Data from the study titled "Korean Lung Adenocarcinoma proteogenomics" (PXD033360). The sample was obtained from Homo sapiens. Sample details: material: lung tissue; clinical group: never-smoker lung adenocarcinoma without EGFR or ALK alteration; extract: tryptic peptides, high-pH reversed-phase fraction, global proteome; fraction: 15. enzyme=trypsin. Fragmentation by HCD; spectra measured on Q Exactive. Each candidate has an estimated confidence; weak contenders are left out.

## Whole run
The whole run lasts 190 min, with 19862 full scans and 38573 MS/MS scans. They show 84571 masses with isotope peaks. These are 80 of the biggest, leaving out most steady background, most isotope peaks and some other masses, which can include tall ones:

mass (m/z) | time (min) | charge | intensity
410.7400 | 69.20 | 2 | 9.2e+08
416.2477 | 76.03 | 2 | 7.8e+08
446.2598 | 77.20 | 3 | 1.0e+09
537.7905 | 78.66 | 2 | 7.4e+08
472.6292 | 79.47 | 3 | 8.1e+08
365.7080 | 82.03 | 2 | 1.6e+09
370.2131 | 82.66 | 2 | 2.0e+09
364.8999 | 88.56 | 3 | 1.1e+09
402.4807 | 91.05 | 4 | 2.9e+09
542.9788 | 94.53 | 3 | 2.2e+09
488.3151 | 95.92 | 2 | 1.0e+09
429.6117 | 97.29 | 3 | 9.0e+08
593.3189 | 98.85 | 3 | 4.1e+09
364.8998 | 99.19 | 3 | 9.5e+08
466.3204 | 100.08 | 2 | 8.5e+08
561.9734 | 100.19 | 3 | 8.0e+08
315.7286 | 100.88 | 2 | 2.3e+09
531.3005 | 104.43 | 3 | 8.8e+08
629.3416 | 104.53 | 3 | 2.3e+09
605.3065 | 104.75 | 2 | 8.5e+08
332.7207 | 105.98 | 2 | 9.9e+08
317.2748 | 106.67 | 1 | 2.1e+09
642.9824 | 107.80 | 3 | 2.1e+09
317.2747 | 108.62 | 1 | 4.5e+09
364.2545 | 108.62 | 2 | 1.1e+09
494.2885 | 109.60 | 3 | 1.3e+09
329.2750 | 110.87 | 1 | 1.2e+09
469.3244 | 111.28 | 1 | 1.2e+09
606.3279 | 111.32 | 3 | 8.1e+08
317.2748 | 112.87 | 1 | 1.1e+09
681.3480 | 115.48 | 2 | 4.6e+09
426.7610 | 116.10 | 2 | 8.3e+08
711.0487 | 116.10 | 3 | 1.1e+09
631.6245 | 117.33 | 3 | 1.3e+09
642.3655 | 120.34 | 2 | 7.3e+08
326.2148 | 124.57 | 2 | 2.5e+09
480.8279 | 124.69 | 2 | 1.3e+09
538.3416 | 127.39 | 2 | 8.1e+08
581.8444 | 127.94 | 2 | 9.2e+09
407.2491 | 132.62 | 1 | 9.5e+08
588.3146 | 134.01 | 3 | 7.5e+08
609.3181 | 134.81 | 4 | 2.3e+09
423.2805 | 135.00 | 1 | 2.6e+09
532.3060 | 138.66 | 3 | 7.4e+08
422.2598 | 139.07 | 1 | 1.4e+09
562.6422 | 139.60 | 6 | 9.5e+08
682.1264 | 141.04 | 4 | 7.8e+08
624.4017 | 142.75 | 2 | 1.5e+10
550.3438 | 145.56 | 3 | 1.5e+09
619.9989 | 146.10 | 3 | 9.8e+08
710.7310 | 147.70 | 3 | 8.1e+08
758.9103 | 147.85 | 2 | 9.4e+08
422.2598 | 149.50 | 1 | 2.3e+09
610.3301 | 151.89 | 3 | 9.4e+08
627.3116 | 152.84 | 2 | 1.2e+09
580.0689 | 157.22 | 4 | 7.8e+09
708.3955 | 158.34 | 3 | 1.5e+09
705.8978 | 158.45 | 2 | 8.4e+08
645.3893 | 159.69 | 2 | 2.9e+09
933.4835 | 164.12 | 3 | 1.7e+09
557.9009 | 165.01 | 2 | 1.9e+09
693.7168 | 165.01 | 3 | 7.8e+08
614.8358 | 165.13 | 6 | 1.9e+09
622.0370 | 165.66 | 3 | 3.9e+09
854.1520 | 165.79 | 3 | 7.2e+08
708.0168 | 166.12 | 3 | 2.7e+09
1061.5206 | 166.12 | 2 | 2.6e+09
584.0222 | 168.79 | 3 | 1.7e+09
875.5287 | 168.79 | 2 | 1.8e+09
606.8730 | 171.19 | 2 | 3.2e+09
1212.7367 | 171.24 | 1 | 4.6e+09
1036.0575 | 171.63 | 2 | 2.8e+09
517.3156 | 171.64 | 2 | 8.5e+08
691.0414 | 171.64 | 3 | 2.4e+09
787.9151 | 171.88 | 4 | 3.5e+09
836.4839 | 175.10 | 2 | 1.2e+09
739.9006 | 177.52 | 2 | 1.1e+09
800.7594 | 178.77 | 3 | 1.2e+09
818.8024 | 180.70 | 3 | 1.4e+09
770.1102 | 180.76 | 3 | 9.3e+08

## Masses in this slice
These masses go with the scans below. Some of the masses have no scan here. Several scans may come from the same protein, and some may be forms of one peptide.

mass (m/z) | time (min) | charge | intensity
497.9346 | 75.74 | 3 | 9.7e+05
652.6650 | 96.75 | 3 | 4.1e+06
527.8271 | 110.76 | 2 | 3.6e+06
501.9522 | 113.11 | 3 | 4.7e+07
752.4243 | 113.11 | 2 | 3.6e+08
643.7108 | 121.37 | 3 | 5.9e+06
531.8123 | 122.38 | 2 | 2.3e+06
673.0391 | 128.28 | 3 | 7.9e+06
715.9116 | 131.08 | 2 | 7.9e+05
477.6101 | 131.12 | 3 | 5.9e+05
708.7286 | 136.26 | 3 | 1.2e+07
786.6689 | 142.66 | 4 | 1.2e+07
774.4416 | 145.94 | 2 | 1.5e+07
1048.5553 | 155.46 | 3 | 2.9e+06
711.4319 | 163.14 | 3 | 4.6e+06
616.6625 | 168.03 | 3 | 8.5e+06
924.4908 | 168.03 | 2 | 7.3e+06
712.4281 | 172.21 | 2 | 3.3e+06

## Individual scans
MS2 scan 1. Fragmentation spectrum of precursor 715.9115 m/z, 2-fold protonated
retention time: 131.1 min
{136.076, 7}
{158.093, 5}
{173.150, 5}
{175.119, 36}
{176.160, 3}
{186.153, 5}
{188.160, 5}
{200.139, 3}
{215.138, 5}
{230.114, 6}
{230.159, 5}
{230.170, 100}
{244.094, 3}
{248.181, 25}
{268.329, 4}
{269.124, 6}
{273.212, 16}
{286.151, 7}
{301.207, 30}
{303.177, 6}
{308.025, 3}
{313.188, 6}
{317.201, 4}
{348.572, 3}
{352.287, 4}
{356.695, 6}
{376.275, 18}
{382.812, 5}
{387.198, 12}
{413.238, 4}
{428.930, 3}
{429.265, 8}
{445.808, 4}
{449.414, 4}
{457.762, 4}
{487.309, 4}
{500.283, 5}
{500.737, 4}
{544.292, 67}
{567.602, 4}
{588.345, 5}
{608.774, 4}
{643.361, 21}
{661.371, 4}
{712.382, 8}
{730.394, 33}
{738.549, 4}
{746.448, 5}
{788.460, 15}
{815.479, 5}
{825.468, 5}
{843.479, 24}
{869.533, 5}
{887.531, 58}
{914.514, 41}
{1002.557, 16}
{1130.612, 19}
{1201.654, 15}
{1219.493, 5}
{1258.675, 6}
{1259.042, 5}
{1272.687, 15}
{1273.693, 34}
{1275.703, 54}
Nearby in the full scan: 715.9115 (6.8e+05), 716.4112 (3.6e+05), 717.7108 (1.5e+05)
Peptide matches:
1) (tmt)-AQDVSLALTQR [near certain]
Annotation: 158.093 [y1-NH3] | 175.119 [y1] | 215.138 [int(LT)] | 230.114 [int(TQ)] | 230.170 [intact tag] | 244.094 [int(QD)] | 273.212 [a1] | 286.151 [y2-NH3] | 301.207 [b1] | 303.177 [y2] | 387.198 [y3-NH3] | 429.265 [b2] | 500.283 [y4-NH3] | 544.292 [b3] | 588.345 [y5] | 643.361 [b4] | 712.382 [b5-H2O] | 730.394 [b5] | 788.460 [y7] | 815.479 [a6] | 825.468 [b6-H2O] | 843.479 [b6] | 887.531 [y8] | 914.514 [b7] | 1002.557 [y9] | 1130.612 [y10]

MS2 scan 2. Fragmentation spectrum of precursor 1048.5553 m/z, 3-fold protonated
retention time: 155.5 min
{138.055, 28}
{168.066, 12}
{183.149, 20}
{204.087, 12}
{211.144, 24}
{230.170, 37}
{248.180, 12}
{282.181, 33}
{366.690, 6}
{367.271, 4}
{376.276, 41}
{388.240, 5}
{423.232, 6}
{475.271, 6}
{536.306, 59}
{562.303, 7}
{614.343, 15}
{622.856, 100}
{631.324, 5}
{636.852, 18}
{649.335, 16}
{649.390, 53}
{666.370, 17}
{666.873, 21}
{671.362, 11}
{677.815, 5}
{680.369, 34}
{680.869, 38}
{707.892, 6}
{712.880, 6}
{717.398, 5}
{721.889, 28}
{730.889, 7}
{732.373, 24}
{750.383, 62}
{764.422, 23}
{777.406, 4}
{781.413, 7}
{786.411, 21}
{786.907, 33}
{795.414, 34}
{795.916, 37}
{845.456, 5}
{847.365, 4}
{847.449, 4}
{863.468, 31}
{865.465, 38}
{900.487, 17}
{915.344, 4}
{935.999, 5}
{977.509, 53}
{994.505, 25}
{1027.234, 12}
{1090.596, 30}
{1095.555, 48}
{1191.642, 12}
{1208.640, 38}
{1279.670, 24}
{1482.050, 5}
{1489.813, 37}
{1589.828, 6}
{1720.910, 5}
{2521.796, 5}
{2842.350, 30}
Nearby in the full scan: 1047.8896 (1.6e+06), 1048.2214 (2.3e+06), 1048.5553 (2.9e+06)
Peptide matches:
1) (tmt)-SASSSTINLM(ox)VSTEPLALTETDIC(cam)K(tmt) picked at isotope +1 [very likely]
Annotation: 183.149 [int(PL-CO)] | 211.144 [int(PL)] | 230.170 [intact tag] | 282.181 [int(PLA)] | 376.276 [y1] | 388.240 [b2] | 475.271 [b3] | 536.306 [y2] | 562.303 [b4] | 631.324 [b5-H2O] | 649.335 [b5] | 649.390 [y3] | 732.373 [b6-H2O] | 750.383 [b6] | 764.422 [y4] | 845.456 [b7-H2O] | 847.449 [y5-H2O] | 863.468 [b7] | 865.465 [y5] | 977.509 [b8] | 994.505 [y6] | 1090.596 [b9] | 1095.555 [y7] | 1208.640 [y8] | 1279.670 [y9] | 1489.813 [y11] | 1589.828 [b14-CH4SO]

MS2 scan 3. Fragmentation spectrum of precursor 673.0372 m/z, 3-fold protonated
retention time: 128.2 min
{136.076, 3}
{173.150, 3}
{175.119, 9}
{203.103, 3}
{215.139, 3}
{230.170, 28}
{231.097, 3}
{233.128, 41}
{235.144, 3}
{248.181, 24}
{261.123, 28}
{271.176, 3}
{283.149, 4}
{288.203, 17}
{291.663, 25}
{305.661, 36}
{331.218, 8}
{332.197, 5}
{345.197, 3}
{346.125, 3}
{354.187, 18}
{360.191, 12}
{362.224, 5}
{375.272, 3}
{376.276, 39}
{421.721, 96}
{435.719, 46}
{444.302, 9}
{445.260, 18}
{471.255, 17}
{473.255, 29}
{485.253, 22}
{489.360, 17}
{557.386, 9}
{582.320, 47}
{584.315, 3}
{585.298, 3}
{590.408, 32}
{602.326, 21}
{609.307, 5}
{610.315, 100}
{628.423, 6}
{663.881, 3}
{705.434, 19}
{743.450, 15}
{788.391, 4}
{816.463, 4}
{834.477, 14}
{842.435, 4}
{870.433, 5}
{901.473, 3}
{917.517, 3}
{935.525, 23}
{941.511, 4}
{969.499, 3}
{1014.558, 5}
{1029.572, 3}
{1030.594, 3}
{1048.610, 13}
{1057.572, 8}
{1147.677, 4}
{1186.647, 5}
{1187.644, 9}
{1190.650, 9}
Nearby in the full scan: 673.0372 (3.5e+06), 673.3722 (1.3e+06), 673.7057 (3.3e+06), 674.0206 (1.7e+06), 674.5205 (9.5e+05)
Peptide matches:
1) (tmt)-S(fo)QHPYVLTEDTLK(tmt) [very likely]
Annotation: 136.076 [immonium Y] | 203.103 [int(TE-CO)] | 215.139 [int(LT)] | 230.170 [intact tag] | 231.097 [int(TE)] | 233.128 [int(PY-CO)] | 261.123 [int(PY)] | 305.661 [b3++] | 345.197 [b1] | 346.125 [int(TED)] | 354.187 [b4++] | 360.191 [int(PYV)] | 376.276 [y1] | 435.719 [b5++] | 445.260 [a2] | 473.255 [b2] | 485.253 [b6++] | 489.360 [y2] | 582.320 [a3] | 590.408 [y3] | 610.315 [b3] | 705.434 [y4] | 816.463 [y5-H2O] | 834.477 [y5] | 842.435 [a5] | 870.433 [b5] | 917.517 [y6-H2O] | 935.525 [y6] | 969.499 [b6] | 1030.594 [y7-H2O] | 1048.610 [y7] | 1147.677 [y8]

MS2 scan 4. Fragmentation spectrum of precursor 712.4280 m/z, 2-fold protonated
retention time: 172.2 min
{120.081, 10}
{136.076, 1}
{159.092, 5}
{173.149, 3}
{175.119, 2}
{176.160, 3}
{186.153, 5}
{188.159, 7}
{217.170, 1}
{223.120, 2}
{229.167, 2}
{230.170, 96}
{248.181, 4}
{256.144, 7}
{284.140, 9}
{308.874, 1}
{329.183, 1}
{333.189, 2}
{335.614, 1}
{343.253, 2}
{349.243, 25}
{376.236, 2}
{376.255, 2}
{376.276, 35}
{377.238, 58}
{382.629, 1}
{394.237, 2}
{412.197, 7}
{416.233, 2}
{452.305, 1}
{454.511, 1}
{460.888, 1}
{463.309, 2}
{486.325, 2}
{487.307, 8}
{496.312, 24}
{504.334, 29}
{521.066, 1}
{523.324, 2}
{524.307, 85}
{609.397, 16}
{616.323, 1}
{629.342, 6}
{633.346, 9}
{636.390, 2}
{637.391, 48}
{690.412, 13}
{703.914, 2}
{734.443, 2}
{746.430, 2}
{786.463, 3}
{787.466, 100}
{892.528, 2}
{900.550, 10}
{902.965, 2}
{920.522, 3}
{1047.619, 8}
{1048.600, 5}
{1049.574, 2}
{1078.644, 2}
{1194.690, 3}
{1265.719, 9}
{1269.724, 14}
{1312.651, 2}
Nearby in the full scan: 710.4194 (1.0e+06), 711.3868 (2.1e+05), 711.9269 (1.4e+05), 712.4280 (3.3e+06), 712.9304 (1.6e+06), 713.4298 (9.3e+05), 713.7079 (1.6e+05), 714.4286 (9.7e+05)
Peptide matches:
1) (tmt)-FFLPWQK(tmt) [near certain]
Annotation: 120.081 [immonium F] | 159.092 [immonium W] | 230.170 [intact tag] | 256.144 [int(PW-CO)] | 284.140 [int(PW)] | 349.243 [a1] | 376.276 [y1] | 377.238 [b1] | 394.237 [y4++] | 412.197 [int(PWQ)] | 486.325 [y2-H2O] | 487.307 [y2-NH3] | 496.312 [a2] | 504.334 [y2] | 524.307 [b2] | 609.397 [a3] | 637.391 [b3] | 690.412 [y3] | 703.914 [precursor-NH3++] | 734.443 [b4] | 787.466 [y4] | 892.528 [a5] | 900.550 [y5] | 920.522 [b5] | 1047.619 [y6]

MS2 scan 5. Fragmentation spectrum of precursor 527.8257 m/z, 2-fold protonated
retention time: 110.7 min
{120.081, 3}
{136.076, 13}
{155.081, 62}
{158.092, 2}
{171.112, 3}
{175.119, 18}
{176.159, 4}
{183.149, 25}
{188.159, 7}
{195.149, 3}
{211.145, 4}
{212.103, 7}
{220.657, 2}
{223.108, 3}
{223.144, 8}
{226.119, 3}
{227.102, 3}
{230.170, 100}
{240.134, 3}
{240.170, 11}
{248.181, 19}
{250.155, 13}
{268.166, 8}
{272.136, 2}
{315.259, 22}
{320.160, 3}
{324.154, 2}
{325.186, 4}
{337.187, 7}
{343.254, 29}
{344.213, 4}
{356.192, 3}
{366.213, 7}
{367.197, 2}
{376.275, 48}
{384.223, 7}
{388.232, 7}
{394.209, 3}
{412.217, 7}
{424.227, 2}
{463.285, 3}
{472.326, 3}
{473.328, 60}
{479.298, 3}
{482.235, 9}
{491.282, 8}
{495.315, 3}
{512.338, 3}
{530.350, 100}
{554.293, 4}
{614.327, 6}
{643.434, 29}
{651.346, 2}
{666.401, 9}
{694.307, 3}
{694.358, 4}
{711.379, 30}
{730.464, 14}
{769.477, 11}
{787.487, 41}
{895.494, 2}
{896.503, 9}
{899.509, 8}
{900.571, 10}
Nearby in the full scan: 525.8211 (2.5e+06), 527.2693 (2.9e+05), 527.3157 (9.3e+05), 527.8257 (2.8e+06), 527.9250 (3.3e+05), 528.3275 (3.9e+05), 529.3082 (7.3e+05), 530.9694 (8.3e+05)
Peptide matches:
1) GPIGSIGPK(tmt) [near certain]
Annotation: 155.081 [b2] | 171.112 [int(IG)] | 183.149 [int(PI-CO)] | 211.145 [int(PI)] | 230.170 [intact tag] | 240.170 [a3] | 250.155 [b3-H2O] | 268.166 [b3] | 325.186 [b4] | 376.275 [y1] | 384.223 [a5] | 394.209 [b5-H2O] | 412.217 [b5] | 473.328 [y2] | 512.338 [y3-H2O] | 530.350 [y3] | 643.434 [y4] | 730.464 [y5] | 769.477 [y6-H2O] | 787.487 [y6] | 900.571 [y7]

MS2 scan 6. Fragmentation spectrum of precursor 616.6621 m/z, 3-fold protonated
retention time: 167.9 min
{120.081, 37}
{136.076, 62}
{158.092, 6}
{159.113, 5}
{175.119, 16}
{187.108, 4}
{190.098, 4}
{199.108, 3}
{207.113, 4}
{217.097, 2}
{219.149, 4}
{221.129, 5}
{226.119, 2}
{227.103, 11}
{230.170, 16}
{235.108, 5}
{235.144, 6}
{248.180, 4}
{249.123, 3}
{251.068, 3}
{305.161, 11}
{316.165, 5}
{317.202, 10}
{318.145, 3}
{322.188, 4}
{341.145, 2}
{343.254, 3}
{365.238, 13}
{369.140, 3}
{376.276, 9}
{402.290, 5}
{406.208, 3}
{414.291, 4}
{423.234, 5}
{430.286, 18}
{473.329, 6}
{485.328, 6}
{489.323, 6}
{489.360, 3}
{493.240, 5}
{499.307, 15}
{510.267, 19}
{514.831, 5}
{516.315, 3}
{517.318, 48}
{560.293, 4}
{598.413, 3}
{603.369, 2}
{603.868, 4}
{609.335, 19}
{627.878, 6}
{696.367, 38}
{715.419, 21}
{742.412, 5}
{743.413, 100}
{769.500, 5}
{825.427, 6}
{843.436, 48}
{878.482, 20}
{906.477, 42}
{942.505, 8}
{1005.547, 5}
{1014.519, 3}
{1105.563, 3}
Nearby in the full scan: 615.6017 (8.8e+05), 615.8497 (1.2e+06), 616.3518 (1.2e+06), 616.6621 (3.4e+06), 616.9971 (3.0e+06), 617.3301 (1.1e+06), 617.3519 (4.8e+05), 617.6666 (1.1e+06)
Peptide matches:
1) (tmt)-SLSPEYVFSVSTFR [near certain]
Annotation: 120.081 [immonium F] | 136.076 [immonium Y] | 158.092 [y1-NH3] | 159.113 [int(SV-CO)] | 175.119 [y1] | 187.108 [int(SV)] | 199.108 [int(PE-CO)] | 207.113 [int(FS-CO)] | 217.097 [int(FS-H2O)] | 221.129 [int(TF-CO)] | 227.103 [int(PE)] | 230.170 [intact tag] | 235.108 [int(FS)] | 249.123 [int(TF)] | 305.161 [y2-NH3] | 317.202 [b1] | 322.188 [y2] | 402.290 [a2] | 406.208 [y3-NH3] | 423.234 [y3] | 430.286 [b2] | 489.323 [a3] | 493.240 [y4-NH3] | 499.307 [b3-H2O] | 510.267 [y4] | 517.318 [b3] | 609.335 [y5] | 696.367 [y6] | 715.419 [a5] | 743.413 [b5] | 825.427 [y7-H2O] | 843.436 [y7] | 878.482 [a6] | 906.477 [b6] | 942.505 [y8] | 1005.547 [b7] | 1105.563 [y9]

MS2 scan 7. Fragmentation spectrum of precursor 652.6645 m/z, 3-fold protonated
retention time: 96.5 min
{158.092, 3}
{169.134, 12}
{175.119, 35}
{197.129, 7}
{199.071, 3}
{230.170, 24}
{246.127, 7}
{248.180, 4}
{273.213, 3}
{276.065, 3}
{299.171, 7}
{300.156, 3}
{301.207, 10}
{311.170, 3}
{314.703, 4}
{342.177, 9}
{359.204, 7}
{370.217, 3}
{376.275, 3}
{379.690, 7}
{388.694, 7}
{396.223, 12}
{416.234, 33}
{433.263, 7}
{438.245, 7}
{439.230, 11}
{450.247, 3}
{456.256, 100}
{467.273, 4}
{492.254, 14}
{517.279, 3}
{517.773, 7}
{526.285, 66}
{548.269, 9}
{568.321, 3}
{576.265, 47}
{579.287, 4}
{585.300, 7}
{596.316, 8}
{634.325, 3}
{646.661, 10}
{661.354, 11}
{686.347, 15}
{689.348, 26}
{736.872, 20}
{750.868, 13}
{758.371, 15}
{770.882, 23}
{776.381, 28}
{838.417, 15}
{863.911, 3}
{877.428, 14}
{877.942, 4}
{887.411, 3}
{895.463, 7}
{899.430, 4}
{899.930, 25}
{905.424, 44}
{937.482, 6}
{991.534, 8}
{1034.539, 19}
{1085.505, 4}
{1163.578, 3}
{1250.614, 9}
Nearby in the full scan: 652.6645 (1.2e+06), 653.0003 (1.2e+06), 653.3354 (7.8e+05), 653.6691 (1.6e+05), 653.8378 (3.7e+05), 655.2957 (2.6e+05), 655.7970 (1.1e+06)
Peptide matches:
1) (tmt)-ADC(cam)ISEPVNREPPSR [near certain]
Annotation: 158.092 [y1-NH3] | 169.134 [int(PV-CO)] | 175.119 [y1] | 197.129 [int(PV)] | 230.170 [intact tag] | 273.213 [a1] | 276.065 [int(DC(cam))] | 301.207 [b1] | 311.170 [int(PVN)] | 342.177 [y3-NH3] | 359.204 [y3] | 370.217 [int(VNR)] | 416.234 [b2] | 438.245 [y4-H2O] | 439.230 [y4-NH3] | 456.256 [y4] | 467.273 [int(PVNR)] | 517.279 [y9-H2O++] | 517.773 [y9-NH3++] | 526.285 [y9++] | 548.269 [a3] | 576.265 [b3] | 585.300 [y5] | 596.316 [int(PVNRE)] | 634.325 [y11++] | 646.661 [precursor-H2O+++] | 661.354 [a4] | 686.347 [b10++] | 689.348 [b4] | 750.868 [b11++] | 758.371 [b5-H2O] | 770.882 [y13++] | 776.381 [b5] | 838.417 [y7-NH3] | 877.428 [a6] | 887.411 [b6-H2O] | 905.424 [b6] | 937.482 [y8-NH3] | 1034.539 [y9-NH3] | 1163.578 [y10-NH3] | 1250.614 [y11-NH3]

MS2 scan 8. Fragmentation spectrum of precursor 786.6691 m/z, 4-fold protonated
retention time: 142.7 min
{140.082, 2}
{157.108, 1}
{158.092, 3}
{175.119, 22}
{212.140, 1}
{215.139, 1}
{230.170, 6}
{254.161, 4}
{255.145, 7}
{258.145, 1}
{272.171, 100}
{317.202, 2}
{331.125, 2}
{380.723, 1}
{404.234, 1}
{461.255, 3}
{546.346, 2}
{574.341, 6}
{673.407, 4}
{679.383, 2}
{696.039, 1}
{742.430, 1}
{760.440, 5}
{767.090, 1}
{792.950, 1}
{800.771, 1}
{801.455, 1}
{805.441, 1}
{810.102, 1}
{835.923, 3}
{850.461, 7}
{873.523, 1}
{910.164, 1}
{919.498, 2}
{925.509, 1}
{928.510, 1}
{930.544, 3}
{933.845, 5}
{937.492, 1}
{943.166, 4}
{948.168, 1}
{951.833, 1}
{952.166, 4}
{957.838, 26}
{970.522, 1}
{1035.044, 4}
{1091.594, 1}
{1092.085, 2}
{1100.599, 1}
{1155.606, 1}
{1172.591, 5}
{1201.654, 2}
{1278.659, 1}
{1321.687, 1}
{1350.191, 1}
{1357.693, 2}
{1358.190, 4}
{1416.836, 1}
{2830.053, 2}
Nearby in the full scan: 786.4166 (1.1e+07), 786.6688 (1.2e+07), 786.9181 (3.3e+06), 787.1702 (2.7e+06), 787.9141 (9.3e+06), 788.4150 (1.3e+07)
Peptide matches:
1) (tmt)-SSGIVSLGVGDRNIDRTELQTITN(deam)DPR [toss-up]
2) (tmt)-SSGIVSLGVGDRNIDRTELQ(deam)TITNDPR [long shot]
3) (tmt)-SSGIVSLGVGDRNIDRTELQTITNDPR picked at isotope +1 [long shot]
Annotation (best match): 157.108 [y1-H2O] | 158.092 [y1-NH3] | 175.119 [y1] | 215.139 [int(TI)] | 230.170 [intact tag] | 254.161 [y2-H2O] | 255.145 [y2-NH3] | 258.145 [int(SGI)] | 272.171 [y2] | 317.202 [b1] | 404.234 [b2] | 461.255 [b3] | 546.346 [a4] | 574.341 [b4] | 673.407 [b5] | 679.383 [b12++] | 696.039 [b18+++] | 742.430 [b6-H2O] | 760.440 [b6] | 792.950 [b14++] | 810.102 [b21+++] | 850.461 [b15++] | 873.523 [b7] | 919.498 [b16-H2O++] | 928.510 [b16++] | 930.544 [b8] | 970.522 [b17-NH3++] | 1035.044 [b18-NH3++] | 1091.594 [b19-NH3++] | 1155.606 [b20-NH3++] | 1201.654 [b11]

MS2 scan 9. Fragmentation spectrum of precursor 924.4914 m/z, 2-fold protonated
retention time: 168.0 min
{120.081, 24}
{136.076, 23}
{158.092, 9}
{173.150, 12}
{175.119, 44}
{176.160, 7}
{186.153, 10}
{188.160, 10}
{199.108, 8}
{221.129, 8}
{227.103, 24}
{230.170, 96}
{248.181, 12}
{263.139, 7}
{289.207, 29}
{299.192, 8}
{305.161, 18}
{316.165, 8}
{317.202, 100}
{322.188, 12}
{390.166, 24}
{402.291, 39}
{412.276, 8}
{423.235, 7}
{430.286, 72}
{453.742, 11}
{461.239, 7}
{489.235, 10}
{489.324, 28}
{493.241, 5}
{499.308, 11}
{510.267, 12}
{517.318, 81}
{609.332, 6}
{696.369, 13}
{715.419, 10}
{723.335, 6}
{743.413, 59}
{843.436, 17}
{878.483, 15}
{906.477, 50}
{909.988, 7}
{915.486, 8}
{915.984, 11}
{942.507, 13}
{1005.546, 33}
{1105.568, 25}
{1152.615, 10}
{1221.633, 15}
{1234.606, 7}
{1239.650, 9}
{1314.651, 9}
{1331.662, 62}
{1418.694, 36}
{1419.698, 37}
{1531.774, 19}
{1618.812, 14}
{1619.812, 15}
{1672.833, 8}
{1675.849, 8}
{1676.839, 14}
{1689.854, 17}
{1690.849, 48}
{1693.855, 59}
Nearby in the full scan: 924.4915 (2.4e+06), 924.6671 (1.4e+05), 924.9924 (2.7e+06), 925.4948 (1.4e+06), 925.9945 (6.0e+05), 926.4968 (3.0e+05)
Same neutral mass as scan 6, in a different charge state and at about the same time. Recurring here: scan 6's y2, y3, y4, y5, y6, y7, y8 and y9.
Peptide matches:
1) (tmt)-SLSPEYVFSVSTFR [near certain]
Annotation: 120.081 [immonium F] | 136.076 [immonium Y] | 158.092 [y1-NH3] | 175.119 [y1] | 199.108 [int(PE-CO)] | 227.103 [int(PE)] | 230.170 [intact tag] | 263.139 [int(YV)] | 289.207 [a1] | 305.161 [y2-NH3] | 317.202 [b1] | 322.188 [y2] | 390.166 [int(PEY)] | 402.291 [a2] | 412.276 [b2-H2O] | 423.235 [y3] | 430.286 [b2] | 489.235 [int(PEYV)] | 489.324 [a3] | 493.241 [y4-NH3] | 499.308 [b3-H2O] | 510.267 [y4] | 517.318 [b3] | 609.332 [y5] | 696.369 [y6] | 715.419 [a5] | 723.335 [int(PEYVFS)] | 743.413 [b5] | 843.436 [y7] | 878.483 [a6] | 906.477 [b6] | 915.486 [precursor-H2O++] | 915.984 [precursor-NH3++] | 942.507 [y8] | 1005.546 [b7] | 1105.568 [y9] | 1152.615 [b8] | 1221.633 [b9-H2O] | 1234.606 [y10] | 1239.650 [b9] | 1331.662 [y11] | 1418.694 [y12] | 1419.698 [y12 iso1] | 1531.774 [y13]

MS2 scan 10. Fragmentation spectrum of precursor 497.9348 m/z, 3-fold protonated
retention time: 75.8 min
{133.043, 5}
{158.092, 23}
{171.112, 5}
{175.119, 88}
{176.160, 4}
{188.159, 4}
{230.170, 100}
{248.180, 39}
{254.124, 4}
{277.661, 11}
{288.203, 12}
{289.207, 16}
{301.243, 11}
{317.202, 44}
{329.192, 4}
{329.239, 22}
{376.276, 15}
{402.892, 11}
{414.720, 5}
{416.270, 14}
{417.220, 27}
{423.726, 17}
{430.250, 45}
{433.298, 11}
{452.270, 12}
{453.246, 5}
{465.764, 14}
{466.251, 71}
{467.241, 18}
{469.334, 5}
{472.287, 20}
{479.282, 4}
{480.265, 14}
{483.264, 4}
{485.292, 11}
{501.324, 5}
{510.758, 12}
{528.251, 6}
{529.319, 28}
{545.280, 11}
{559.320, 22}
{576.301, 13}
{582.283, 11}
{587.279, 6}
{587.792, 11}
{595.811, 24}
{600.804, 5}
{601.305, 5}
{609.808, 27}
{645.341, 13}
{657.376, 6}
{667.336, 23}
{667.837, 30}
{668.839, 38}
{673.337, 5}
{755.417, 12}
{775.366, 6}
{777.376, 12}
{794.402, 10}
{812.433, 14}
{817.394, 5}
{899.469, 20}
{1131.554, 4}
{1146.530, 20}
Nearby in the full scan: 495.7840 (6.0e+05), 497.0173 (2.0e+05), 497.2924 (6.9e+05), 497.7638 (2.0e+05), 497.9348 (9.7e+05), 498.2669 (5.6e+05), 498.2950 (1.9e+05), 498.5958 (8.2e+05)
Peptide matches:
1) (tmt)-VSC(cam)SGGRSPTVR [near certain]
Annotation: 133.043 [immonium C(cam)] | 158.092 [y1-NH3] | 175.119 [y1] | 230.170 [intact tag] | 301.243 [a1] | 329.239 [b1] | 416.270 [b2] | 467.241 [b7++] | 472.287 [y4] | 510.758 [b8++] | 559.320 [y5] | 576.301 [b3] | 582.283 [y11++] | 600.804 [b10-H2O++] | 601.305 [b10-H2O++ iso1] | 609.808 [b10++] | 755.417 [y7-NH3] | 777.376 [b6] | 812.433 [y8-NH3] | 899.469 [y9-NH3] | 1146.530 [y11-NH3]

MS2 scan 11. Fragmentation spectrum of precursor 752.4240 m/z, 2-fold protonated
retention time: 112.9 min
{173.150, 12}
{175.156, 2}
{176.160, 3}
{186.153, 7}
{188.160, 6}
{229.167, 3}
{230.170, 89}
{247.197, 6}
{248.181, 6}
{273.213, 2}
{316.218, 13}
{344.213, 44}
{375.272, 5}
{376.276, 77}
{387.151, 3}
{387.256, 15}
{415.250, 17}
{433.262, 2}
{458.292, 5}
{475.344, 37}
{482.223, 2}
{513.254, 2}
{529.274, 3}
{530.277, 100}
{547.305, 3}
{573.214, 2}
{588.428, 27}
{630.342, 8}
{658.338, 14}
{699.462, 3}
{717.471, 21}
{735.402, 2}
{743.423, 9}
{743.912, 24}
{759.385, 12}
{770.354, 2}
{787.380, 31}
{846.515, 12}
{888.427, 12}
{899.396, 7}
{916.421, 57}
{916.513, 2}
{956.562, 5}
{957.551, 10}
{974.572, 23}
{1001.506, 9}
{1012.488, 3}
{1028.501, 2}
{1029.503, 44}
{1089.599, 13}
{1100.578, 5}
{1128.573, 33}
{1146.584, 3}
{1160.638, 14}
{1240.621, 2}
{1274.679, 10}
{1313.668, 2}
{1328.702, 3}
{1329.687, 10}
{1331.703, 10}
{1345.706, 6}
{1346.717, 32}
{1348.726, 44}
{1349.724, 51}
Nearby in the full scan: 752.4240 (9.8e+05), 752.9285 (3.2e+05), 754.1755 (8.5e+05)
Peptide matches:
1) (tmt)-NADQEELVK(tmt) [near certain]
Annotation: 230.170 [intact tag] | 316.218 [a1] | 344.213 [b1] | 376.276 [y1] | 387.151 [int(QEE)] | 387.256 [a2] | 415.250 [b2] | 475.344 [y2] | 513.254 [b3-NH3] | 530.277 [b3] | 588.428 [y3] | 630.342 [a4] | 658.338 [b4] | 699.462 [y4-H2O] | 717.471 [y4] | 743.423 [precursor-H2O++] | 743.912 [precursor-NH3++] | 759.385 [a5] | 770.354 [b5-NH3] | 787.380 [b5] | 846.515 [y5] | 888.427 [a6] | 899.396 [b6-NH3] | 916.421 [b6] | 956.562 [y6-H2O] | 957.551 [y6-NH3] | 974.572 [y6] | 1001.506 [a7] | 1029.503 [b7] | 1089.599 [y7] | 1100.578 [a8] | 1128.573 [b8] | 1160.638 [y8]

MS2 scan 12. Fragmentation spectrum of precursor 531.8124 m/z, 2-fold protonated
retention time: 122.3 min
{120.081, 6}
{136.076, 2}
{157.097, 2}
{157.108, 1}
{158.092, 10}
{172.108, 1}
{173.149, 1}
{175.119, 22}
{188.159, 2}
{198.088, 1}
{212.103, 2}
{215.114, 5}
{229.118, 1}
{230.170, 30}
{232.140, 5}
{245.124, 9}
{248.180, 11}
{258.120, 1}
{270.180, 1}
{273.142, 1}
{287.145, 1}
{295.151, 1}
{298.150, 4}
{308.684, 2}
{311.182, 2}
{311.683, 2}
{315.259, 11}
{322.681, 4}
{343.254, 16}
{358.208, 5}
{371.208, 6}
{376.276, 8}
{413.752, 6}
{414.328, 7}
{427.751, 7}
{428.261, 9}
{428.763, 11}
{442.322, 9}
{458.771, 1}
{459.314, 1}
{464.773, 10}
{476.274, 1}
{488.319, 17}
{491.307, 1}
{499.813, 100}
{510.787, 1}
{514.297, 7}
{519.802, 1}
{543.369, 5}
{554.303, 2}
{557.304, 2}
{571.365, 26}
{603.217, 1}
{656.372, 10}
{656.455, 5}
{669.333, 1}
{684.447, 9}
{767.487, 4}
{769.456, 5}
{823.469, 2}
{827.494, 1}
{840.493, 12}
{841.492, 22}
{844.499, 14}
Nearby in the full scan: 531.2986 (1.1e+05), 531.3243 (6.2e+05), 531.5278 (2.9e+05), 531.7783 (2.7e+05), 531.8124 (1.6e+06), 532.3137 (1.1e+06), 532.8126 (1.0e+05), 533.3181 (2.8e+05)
Peptide matches:
1) (tmt)-IVELM(ox)GR [near certain]
Annotation: 157.108 [y1-H2O] | 158.092 [y1-NH3] | 175.119 [y1] | 215.114 [y2-NH3] | 230.170 [intact tag] | 232.140 [y2] | 315.259 [a1] | 343.254 [b1] | 414.328 [a2] | 428.261 [y4-CH4SO] | 442.322 [b2] | 499.813 [precursor-CH4SO++] | 543.369 [a3] | 557.304 [y5-CH4SO] | 571.365 [b3] | 656.372 [y6-CH4SO] | 656.455 [a4] | 684.447 [b4] | 767.487 [b5-CH4SO]

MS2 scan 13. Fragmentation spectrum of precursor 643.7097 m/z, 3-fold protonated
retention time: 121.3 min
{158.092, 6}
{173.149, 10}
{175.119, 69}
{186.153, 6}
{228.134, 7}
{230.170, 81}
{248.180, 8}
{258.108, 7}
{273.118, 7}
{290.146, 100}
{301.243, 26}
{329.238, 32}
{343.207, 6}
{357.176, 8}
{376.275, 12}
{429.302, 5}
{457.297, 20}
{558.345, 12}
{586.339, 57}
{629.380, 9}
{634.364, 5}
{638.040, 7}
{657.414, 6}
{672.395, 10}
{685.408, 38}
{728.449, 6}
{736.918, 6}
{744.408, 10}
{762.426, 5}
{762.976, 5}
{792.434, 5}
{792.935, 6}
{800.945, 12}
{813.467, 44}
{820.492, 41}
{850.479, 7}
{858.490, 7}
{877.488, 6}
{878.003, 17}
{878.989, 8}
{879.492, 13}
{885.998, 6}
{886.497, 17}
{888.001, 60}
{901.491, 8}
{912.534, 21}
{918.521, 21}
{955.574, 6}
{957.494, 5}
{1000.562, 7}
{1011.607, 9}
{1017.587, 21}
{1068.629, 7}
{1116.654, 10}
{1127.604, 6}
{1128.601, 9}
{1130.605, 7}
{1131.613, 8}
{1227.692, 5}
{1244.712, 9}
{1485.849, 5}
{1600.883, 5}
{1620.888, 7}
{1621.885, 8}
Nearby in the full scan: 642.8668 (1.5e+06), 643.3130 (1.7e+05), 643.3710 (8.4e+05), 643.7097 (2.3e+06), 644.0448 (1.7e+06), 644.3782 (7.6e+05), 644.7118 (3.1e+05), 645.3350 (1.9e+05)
Peptide matches:
1) (tmt)-VQEVQVVGVK(tmt)DDR [near certain]
Annotation: 158.092 [y1-NH3] | 175.119 [y1] | 228.134 [int(VQ)] | 230.170 [intact tag] | 258.108 [int(QE)] | 273.118 [y2-NH3] | 290.146 [y2] | 301.243 [a1] | 329.238 [b1] | 357.176 [int(QEV)] | 429.302 [a2] | 457.297 [b2] | 558.345 [a3] | 586.339 [b3] | 629.380 [int(GVK(tmt)D)] | 638.040 [precursor-NH3+++] | 657.414 [a4] | 672.395 [y10++] | 685.408 [b4] | 736.918 [y11++] | 762.426 [y4] | 762.976 [b10++] | 792.434 [y12-NH3++] | 792.935 [y12-NH3++ iso1] | 800.945 [y12++] | 813.467 [b5] | 820.492 [b11++] | 878.003 [b12++] | 901.491 [y6-NH3] | 912.534 [b6] | 918.521 [y6] | 1000.562 [y7-NH3] | 1011.607 [b7] | 1017.587 [y7] | 1068.629 [b8] | 1116.654 [y8] | 1227.692 [y9-NH3] | 1244.712 [y9] | 1600.883 [y12]

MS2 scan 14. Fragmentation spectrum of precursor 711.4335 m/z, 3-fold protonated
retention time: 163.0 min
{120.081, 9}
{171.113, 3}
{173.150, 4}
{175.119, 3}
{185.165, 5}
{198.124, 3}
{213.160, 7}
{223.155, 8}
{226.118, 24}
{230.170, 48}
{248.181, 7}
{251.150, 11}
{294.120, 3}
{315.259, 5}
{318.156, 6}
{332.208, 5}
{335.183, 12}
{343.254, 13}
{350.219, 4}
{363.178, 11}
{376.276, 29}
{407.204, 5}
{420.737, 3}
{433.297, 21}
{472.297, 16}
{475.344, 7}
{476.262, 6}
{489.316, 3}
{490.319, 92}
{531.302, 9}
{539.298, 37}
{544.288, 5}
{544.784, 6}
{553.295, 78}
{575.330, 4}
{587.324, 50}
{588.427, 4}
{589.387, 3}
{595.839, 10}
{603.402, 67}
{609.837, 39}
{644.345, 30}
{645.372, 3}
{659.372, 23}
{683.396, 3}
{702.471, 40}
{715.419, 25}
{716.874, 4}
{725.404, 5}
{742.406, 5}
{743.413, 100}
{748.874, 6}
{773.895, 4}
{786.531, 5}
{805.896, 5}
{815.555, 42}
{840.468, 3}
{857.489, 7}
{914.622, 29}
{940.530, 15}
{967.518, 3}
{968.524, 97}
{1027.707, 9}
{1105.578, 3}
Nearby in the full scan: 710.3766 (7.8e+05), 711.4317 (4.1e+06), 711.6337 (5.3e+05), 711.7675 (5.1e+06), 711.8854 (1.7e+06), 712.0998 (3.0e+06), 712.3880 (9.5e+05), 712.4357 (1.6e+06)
Peptide matches:
1) (tmt)-IEDGVPQHLVLVLGGK(tmt) [near certain]
Annotation: 171.113 [int(LG)] | 185.165 [int(LV-CO)] | 198.124 [int(PQ-CO)] | 213.160 [int(LV)] | 223.155 [int(HL-CO)] | 226.118 [int(PQ)] | 230.170 [intact tag] | 251.150 [int(HL)] | 315.259 [a1] | 343.254 [b1] | 350.219 [int(HLV)] | 363.178 [int(PQH)] | 376.276 [y1] | 433.297 [y2] | 472.297 [b2] | 476.262 [int(PQHL)] | 490.319 [y3] | 544.288 [b8-H2O++] | 544.784 [b8-NH3++] | 553.295 [b8++] | 575.330 [int(PQHLV)] | 587.324 [b3] | 603.402 [y4] | 609.837 [b9++] | 644.345 [b4] | 659.372 [b10++] | 702.471 [y5] | 715.419 [a5] | 725.404 [b5-H2O] | 743.413 [b5] | 815.555 [y6] | 840.468 [b6] | 914.622 [y7] | 940.530 [a7] | 968.524 [b7] | 1027.707 [y8] | 1105.578 [b8]

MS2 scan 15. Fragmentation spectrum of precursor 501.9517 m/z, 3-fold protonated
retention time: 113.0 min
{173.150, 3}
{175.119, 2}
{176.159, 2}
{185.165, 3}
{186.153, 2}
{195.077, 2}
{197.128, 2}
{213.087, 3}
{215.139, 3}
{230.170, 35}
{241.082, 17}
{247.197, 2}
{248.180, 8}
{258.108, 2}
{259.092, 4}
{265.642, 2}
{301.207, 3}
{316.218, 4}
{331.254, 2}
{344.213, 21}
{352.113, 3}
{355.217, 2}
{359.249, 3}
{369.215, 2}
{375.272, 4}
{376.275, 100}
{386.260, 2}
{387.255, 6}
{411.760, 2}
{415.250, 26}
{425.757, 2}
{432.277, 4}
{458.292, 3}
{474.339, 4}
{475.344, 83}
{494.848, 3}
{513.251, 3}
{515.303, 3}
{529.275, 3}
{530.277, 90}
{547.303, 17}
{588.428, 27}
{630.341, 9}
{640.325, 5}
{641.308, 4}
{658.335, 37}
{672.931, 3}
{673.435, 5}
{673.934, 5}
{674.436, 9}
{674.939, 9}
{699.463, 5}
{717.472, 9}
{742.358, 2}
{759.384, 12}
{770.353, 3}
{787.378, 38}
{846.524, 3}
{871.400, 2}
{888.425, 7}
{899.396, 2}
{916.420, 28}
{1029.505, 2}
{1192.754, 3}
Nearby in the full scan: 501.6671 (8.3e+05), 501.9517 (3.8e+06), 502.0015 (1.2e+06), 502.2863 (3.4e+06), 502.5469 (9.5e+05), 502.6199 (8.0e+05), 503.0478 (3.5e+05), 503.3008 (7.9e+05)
Same neutral mass as scan 11, in a different charge state and at about the same time. The peaks in common include scan 11's b4, b5, b6, b7, y1, y2, y3 and y4.
Peptide matches:
1) (tmt)-NADQEELVK(tmt) [near certain]
Annotation: 230.170 [intact tag] | 241.082 [int(EE-H2O)] | 258.108 [int(QE)] | 259.092 [int(EE)] | 316.218 [a1] | 344.213 [b1] | 359.249 [y1-NH3] | 376.275 [y1] | 387.255 [a2] | 415.250 [b2] | 475.344 [y2] | 513.251 [b3-NH3] | 530.277 [b3] | 588.428 [y3] | 630.341 [a4] | 640.325 [b4-H2O] | 641.308 [b4-NH3] | 658.335 [b4] | 699.463 [y4-H2O] | 717.472 [y4] | 759.384 [a5] | 770.353 [b5-NH3] | 787.378 [b5] | 888.425 [a6] | 899.396 [b6-NH3] | 916.420 [b6] | 1029.505 [b7]

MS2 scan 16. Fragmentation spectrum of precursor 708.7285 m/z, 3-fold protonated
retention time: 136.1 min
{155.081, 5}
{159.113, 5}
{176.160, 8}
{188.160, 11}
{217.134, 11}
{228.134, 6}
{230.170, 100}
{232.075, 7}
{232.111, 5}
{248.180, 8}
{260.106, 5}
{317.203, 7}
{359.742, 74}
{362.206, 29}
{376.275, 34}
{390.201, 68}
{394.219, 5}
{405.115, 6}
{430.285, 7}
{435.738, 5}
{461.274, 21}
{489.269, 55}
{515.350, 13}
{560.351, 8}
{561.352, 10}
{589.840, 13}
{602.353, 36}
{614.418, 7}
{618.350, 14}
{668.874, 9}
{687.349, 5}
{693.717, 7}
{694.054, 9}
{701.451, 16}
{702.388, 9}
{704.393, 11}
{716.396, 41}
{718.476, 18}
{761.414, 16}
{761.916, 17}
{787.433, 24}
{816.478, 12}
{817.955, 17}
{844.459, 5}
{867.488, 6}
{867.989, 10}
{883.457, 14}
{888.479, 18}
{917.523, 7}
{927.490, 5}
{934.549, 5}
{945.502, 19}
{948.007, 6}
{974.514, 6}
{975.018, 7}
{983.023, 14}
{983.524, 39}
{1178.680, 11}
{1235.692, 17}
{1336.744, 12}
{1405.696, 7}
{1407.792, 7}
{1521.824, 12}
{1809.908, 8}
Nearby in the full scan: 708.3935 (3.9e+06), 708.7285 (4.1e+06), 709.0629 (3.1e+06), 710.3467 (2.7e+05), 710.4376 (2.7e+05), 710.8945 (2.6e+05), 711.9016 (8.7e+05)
Peptide matches:
1) (tmt)-C(cam)VINATGPFTDSVRK(tmt) picked at isotope +1 [near certain]
Annotation: 155.081 [int(GP)] | 228.134 [int(IN)] | 230.170 [intact tag] | 359.742 [y4++] | 362.206 [a1] | 376.275 [y1] | 390.201 [b1] | 461.274 [a2] | 489.269 [b2] | 515.350 [y2-NH3] | 589.840 [y8++] | 602.353 [b3] | 614.418 [y3-NH3] | 618.350 [y9++] | 668.874 [y10++] | 701.451 [y4-NH3] | 702.388 [precursor-H2O+++] | 704.393 [y11++] | 716.396 [b4] | 718.476 [y4] | 761.414 [y12++] | 761.916 [y12++ iso1] | 787.433 [b5] | 816.478 [y5-NH3] | 817.955 [y13++] | 867.488 [y14++] | 867.989 [y14++ iso1] | 888.479 [b6] | 917.523 [y6-NH3] | 927.490 [b7-H2O] | 934.549 [y6] | 945.502 [b7] | 1178.680 [y8] | 1235.692 [y9] | 1336.744 [y10] | 1405.696 [b11] | 1521.824 [y12]

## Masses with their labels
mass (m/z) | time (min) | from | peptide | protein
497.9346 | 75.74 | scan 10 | (tmt)-VSC(cam)SGGRSPTVR | COL6A3
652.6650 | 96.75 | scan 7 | (tmt)-ADC(cam)ISEPVNREPPSR | GPD2
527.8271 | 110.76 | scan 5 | GPIGSIGPK(tmt) | COL6A3
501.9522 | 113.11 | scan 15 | (tmt)-NADQEELVK(tmt) | COL6A3
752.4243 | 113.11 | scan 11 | (tmt)-NADQEELVK(tmt) | COL6A3
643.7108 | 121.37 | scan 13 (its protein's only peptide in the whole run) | (tmt)-VQEVQVVGVK(tmt)DDR | ACSF2 (rests on one peptide)
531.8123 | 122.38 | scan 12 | (tmt)-IVELM(ox)GR | GPD2
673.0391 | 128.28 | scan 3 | (tmt)-S(fo)QHPYVLTEDTLK(tmt) | COL6A3
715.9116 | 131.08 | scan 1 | (tmt)-AQDVSLALTQR | COL6A3
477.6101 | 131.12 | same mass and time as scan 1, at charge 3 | (tmt)-AQDVSLALTQR | COL6A3
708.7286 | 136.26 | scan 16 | (tmt)-C(cam)VINATGPFTDSVRK(tmt) picked at isotope +1 | GPD2
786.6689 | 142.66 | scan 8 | (tmt)-SSGIVSLGVGDRNIDRTELQTITN(deam)DPR (modification uncertain) | COL6A3
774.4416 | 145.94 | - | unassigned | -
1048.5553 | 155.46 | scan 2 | (tmt)-SASSSTINLM(ox)VSTEPLALTETDIC(cam)K(tmt) picked at isotope +1 | COL6A3
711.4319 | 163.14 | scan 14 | (tmt)-IEDGVPQHLVLVLGGK(tmt) | COL6A3
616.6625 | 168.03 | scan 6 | (tmt)-SLSPEYVFSVSTFR | COL6A3
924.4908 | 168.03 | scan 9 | (tmt)-SLSPEYVFSVSTFR | COL6A3
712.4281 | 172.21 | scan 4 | (tmt)-FFLPWQK(tmt) | GPD2

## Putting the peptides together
- Scans 1, 2, 3, 5, 6, 8, 9, 10, 11, 14 and 15: 9 peptides of Collagen alpha-3(VI) chain (COL6A3, P12111). These scans cover residues 1372-1380, 1382-1395, 1536-1551, 1565-1591, 1759-1769, 1875-1886, 1919-1931, 2044-2052 and 3089-3113 of its 3177 residues.
- Scans 4, 7, 12 and 16: 4 peptides of Glycerol-3-phosphate dehydrogenase, mitochondrial (GPD2, P43304). These scans cover residues 43-57, 285-299, 342-348 and 573-579 of its 727 residues.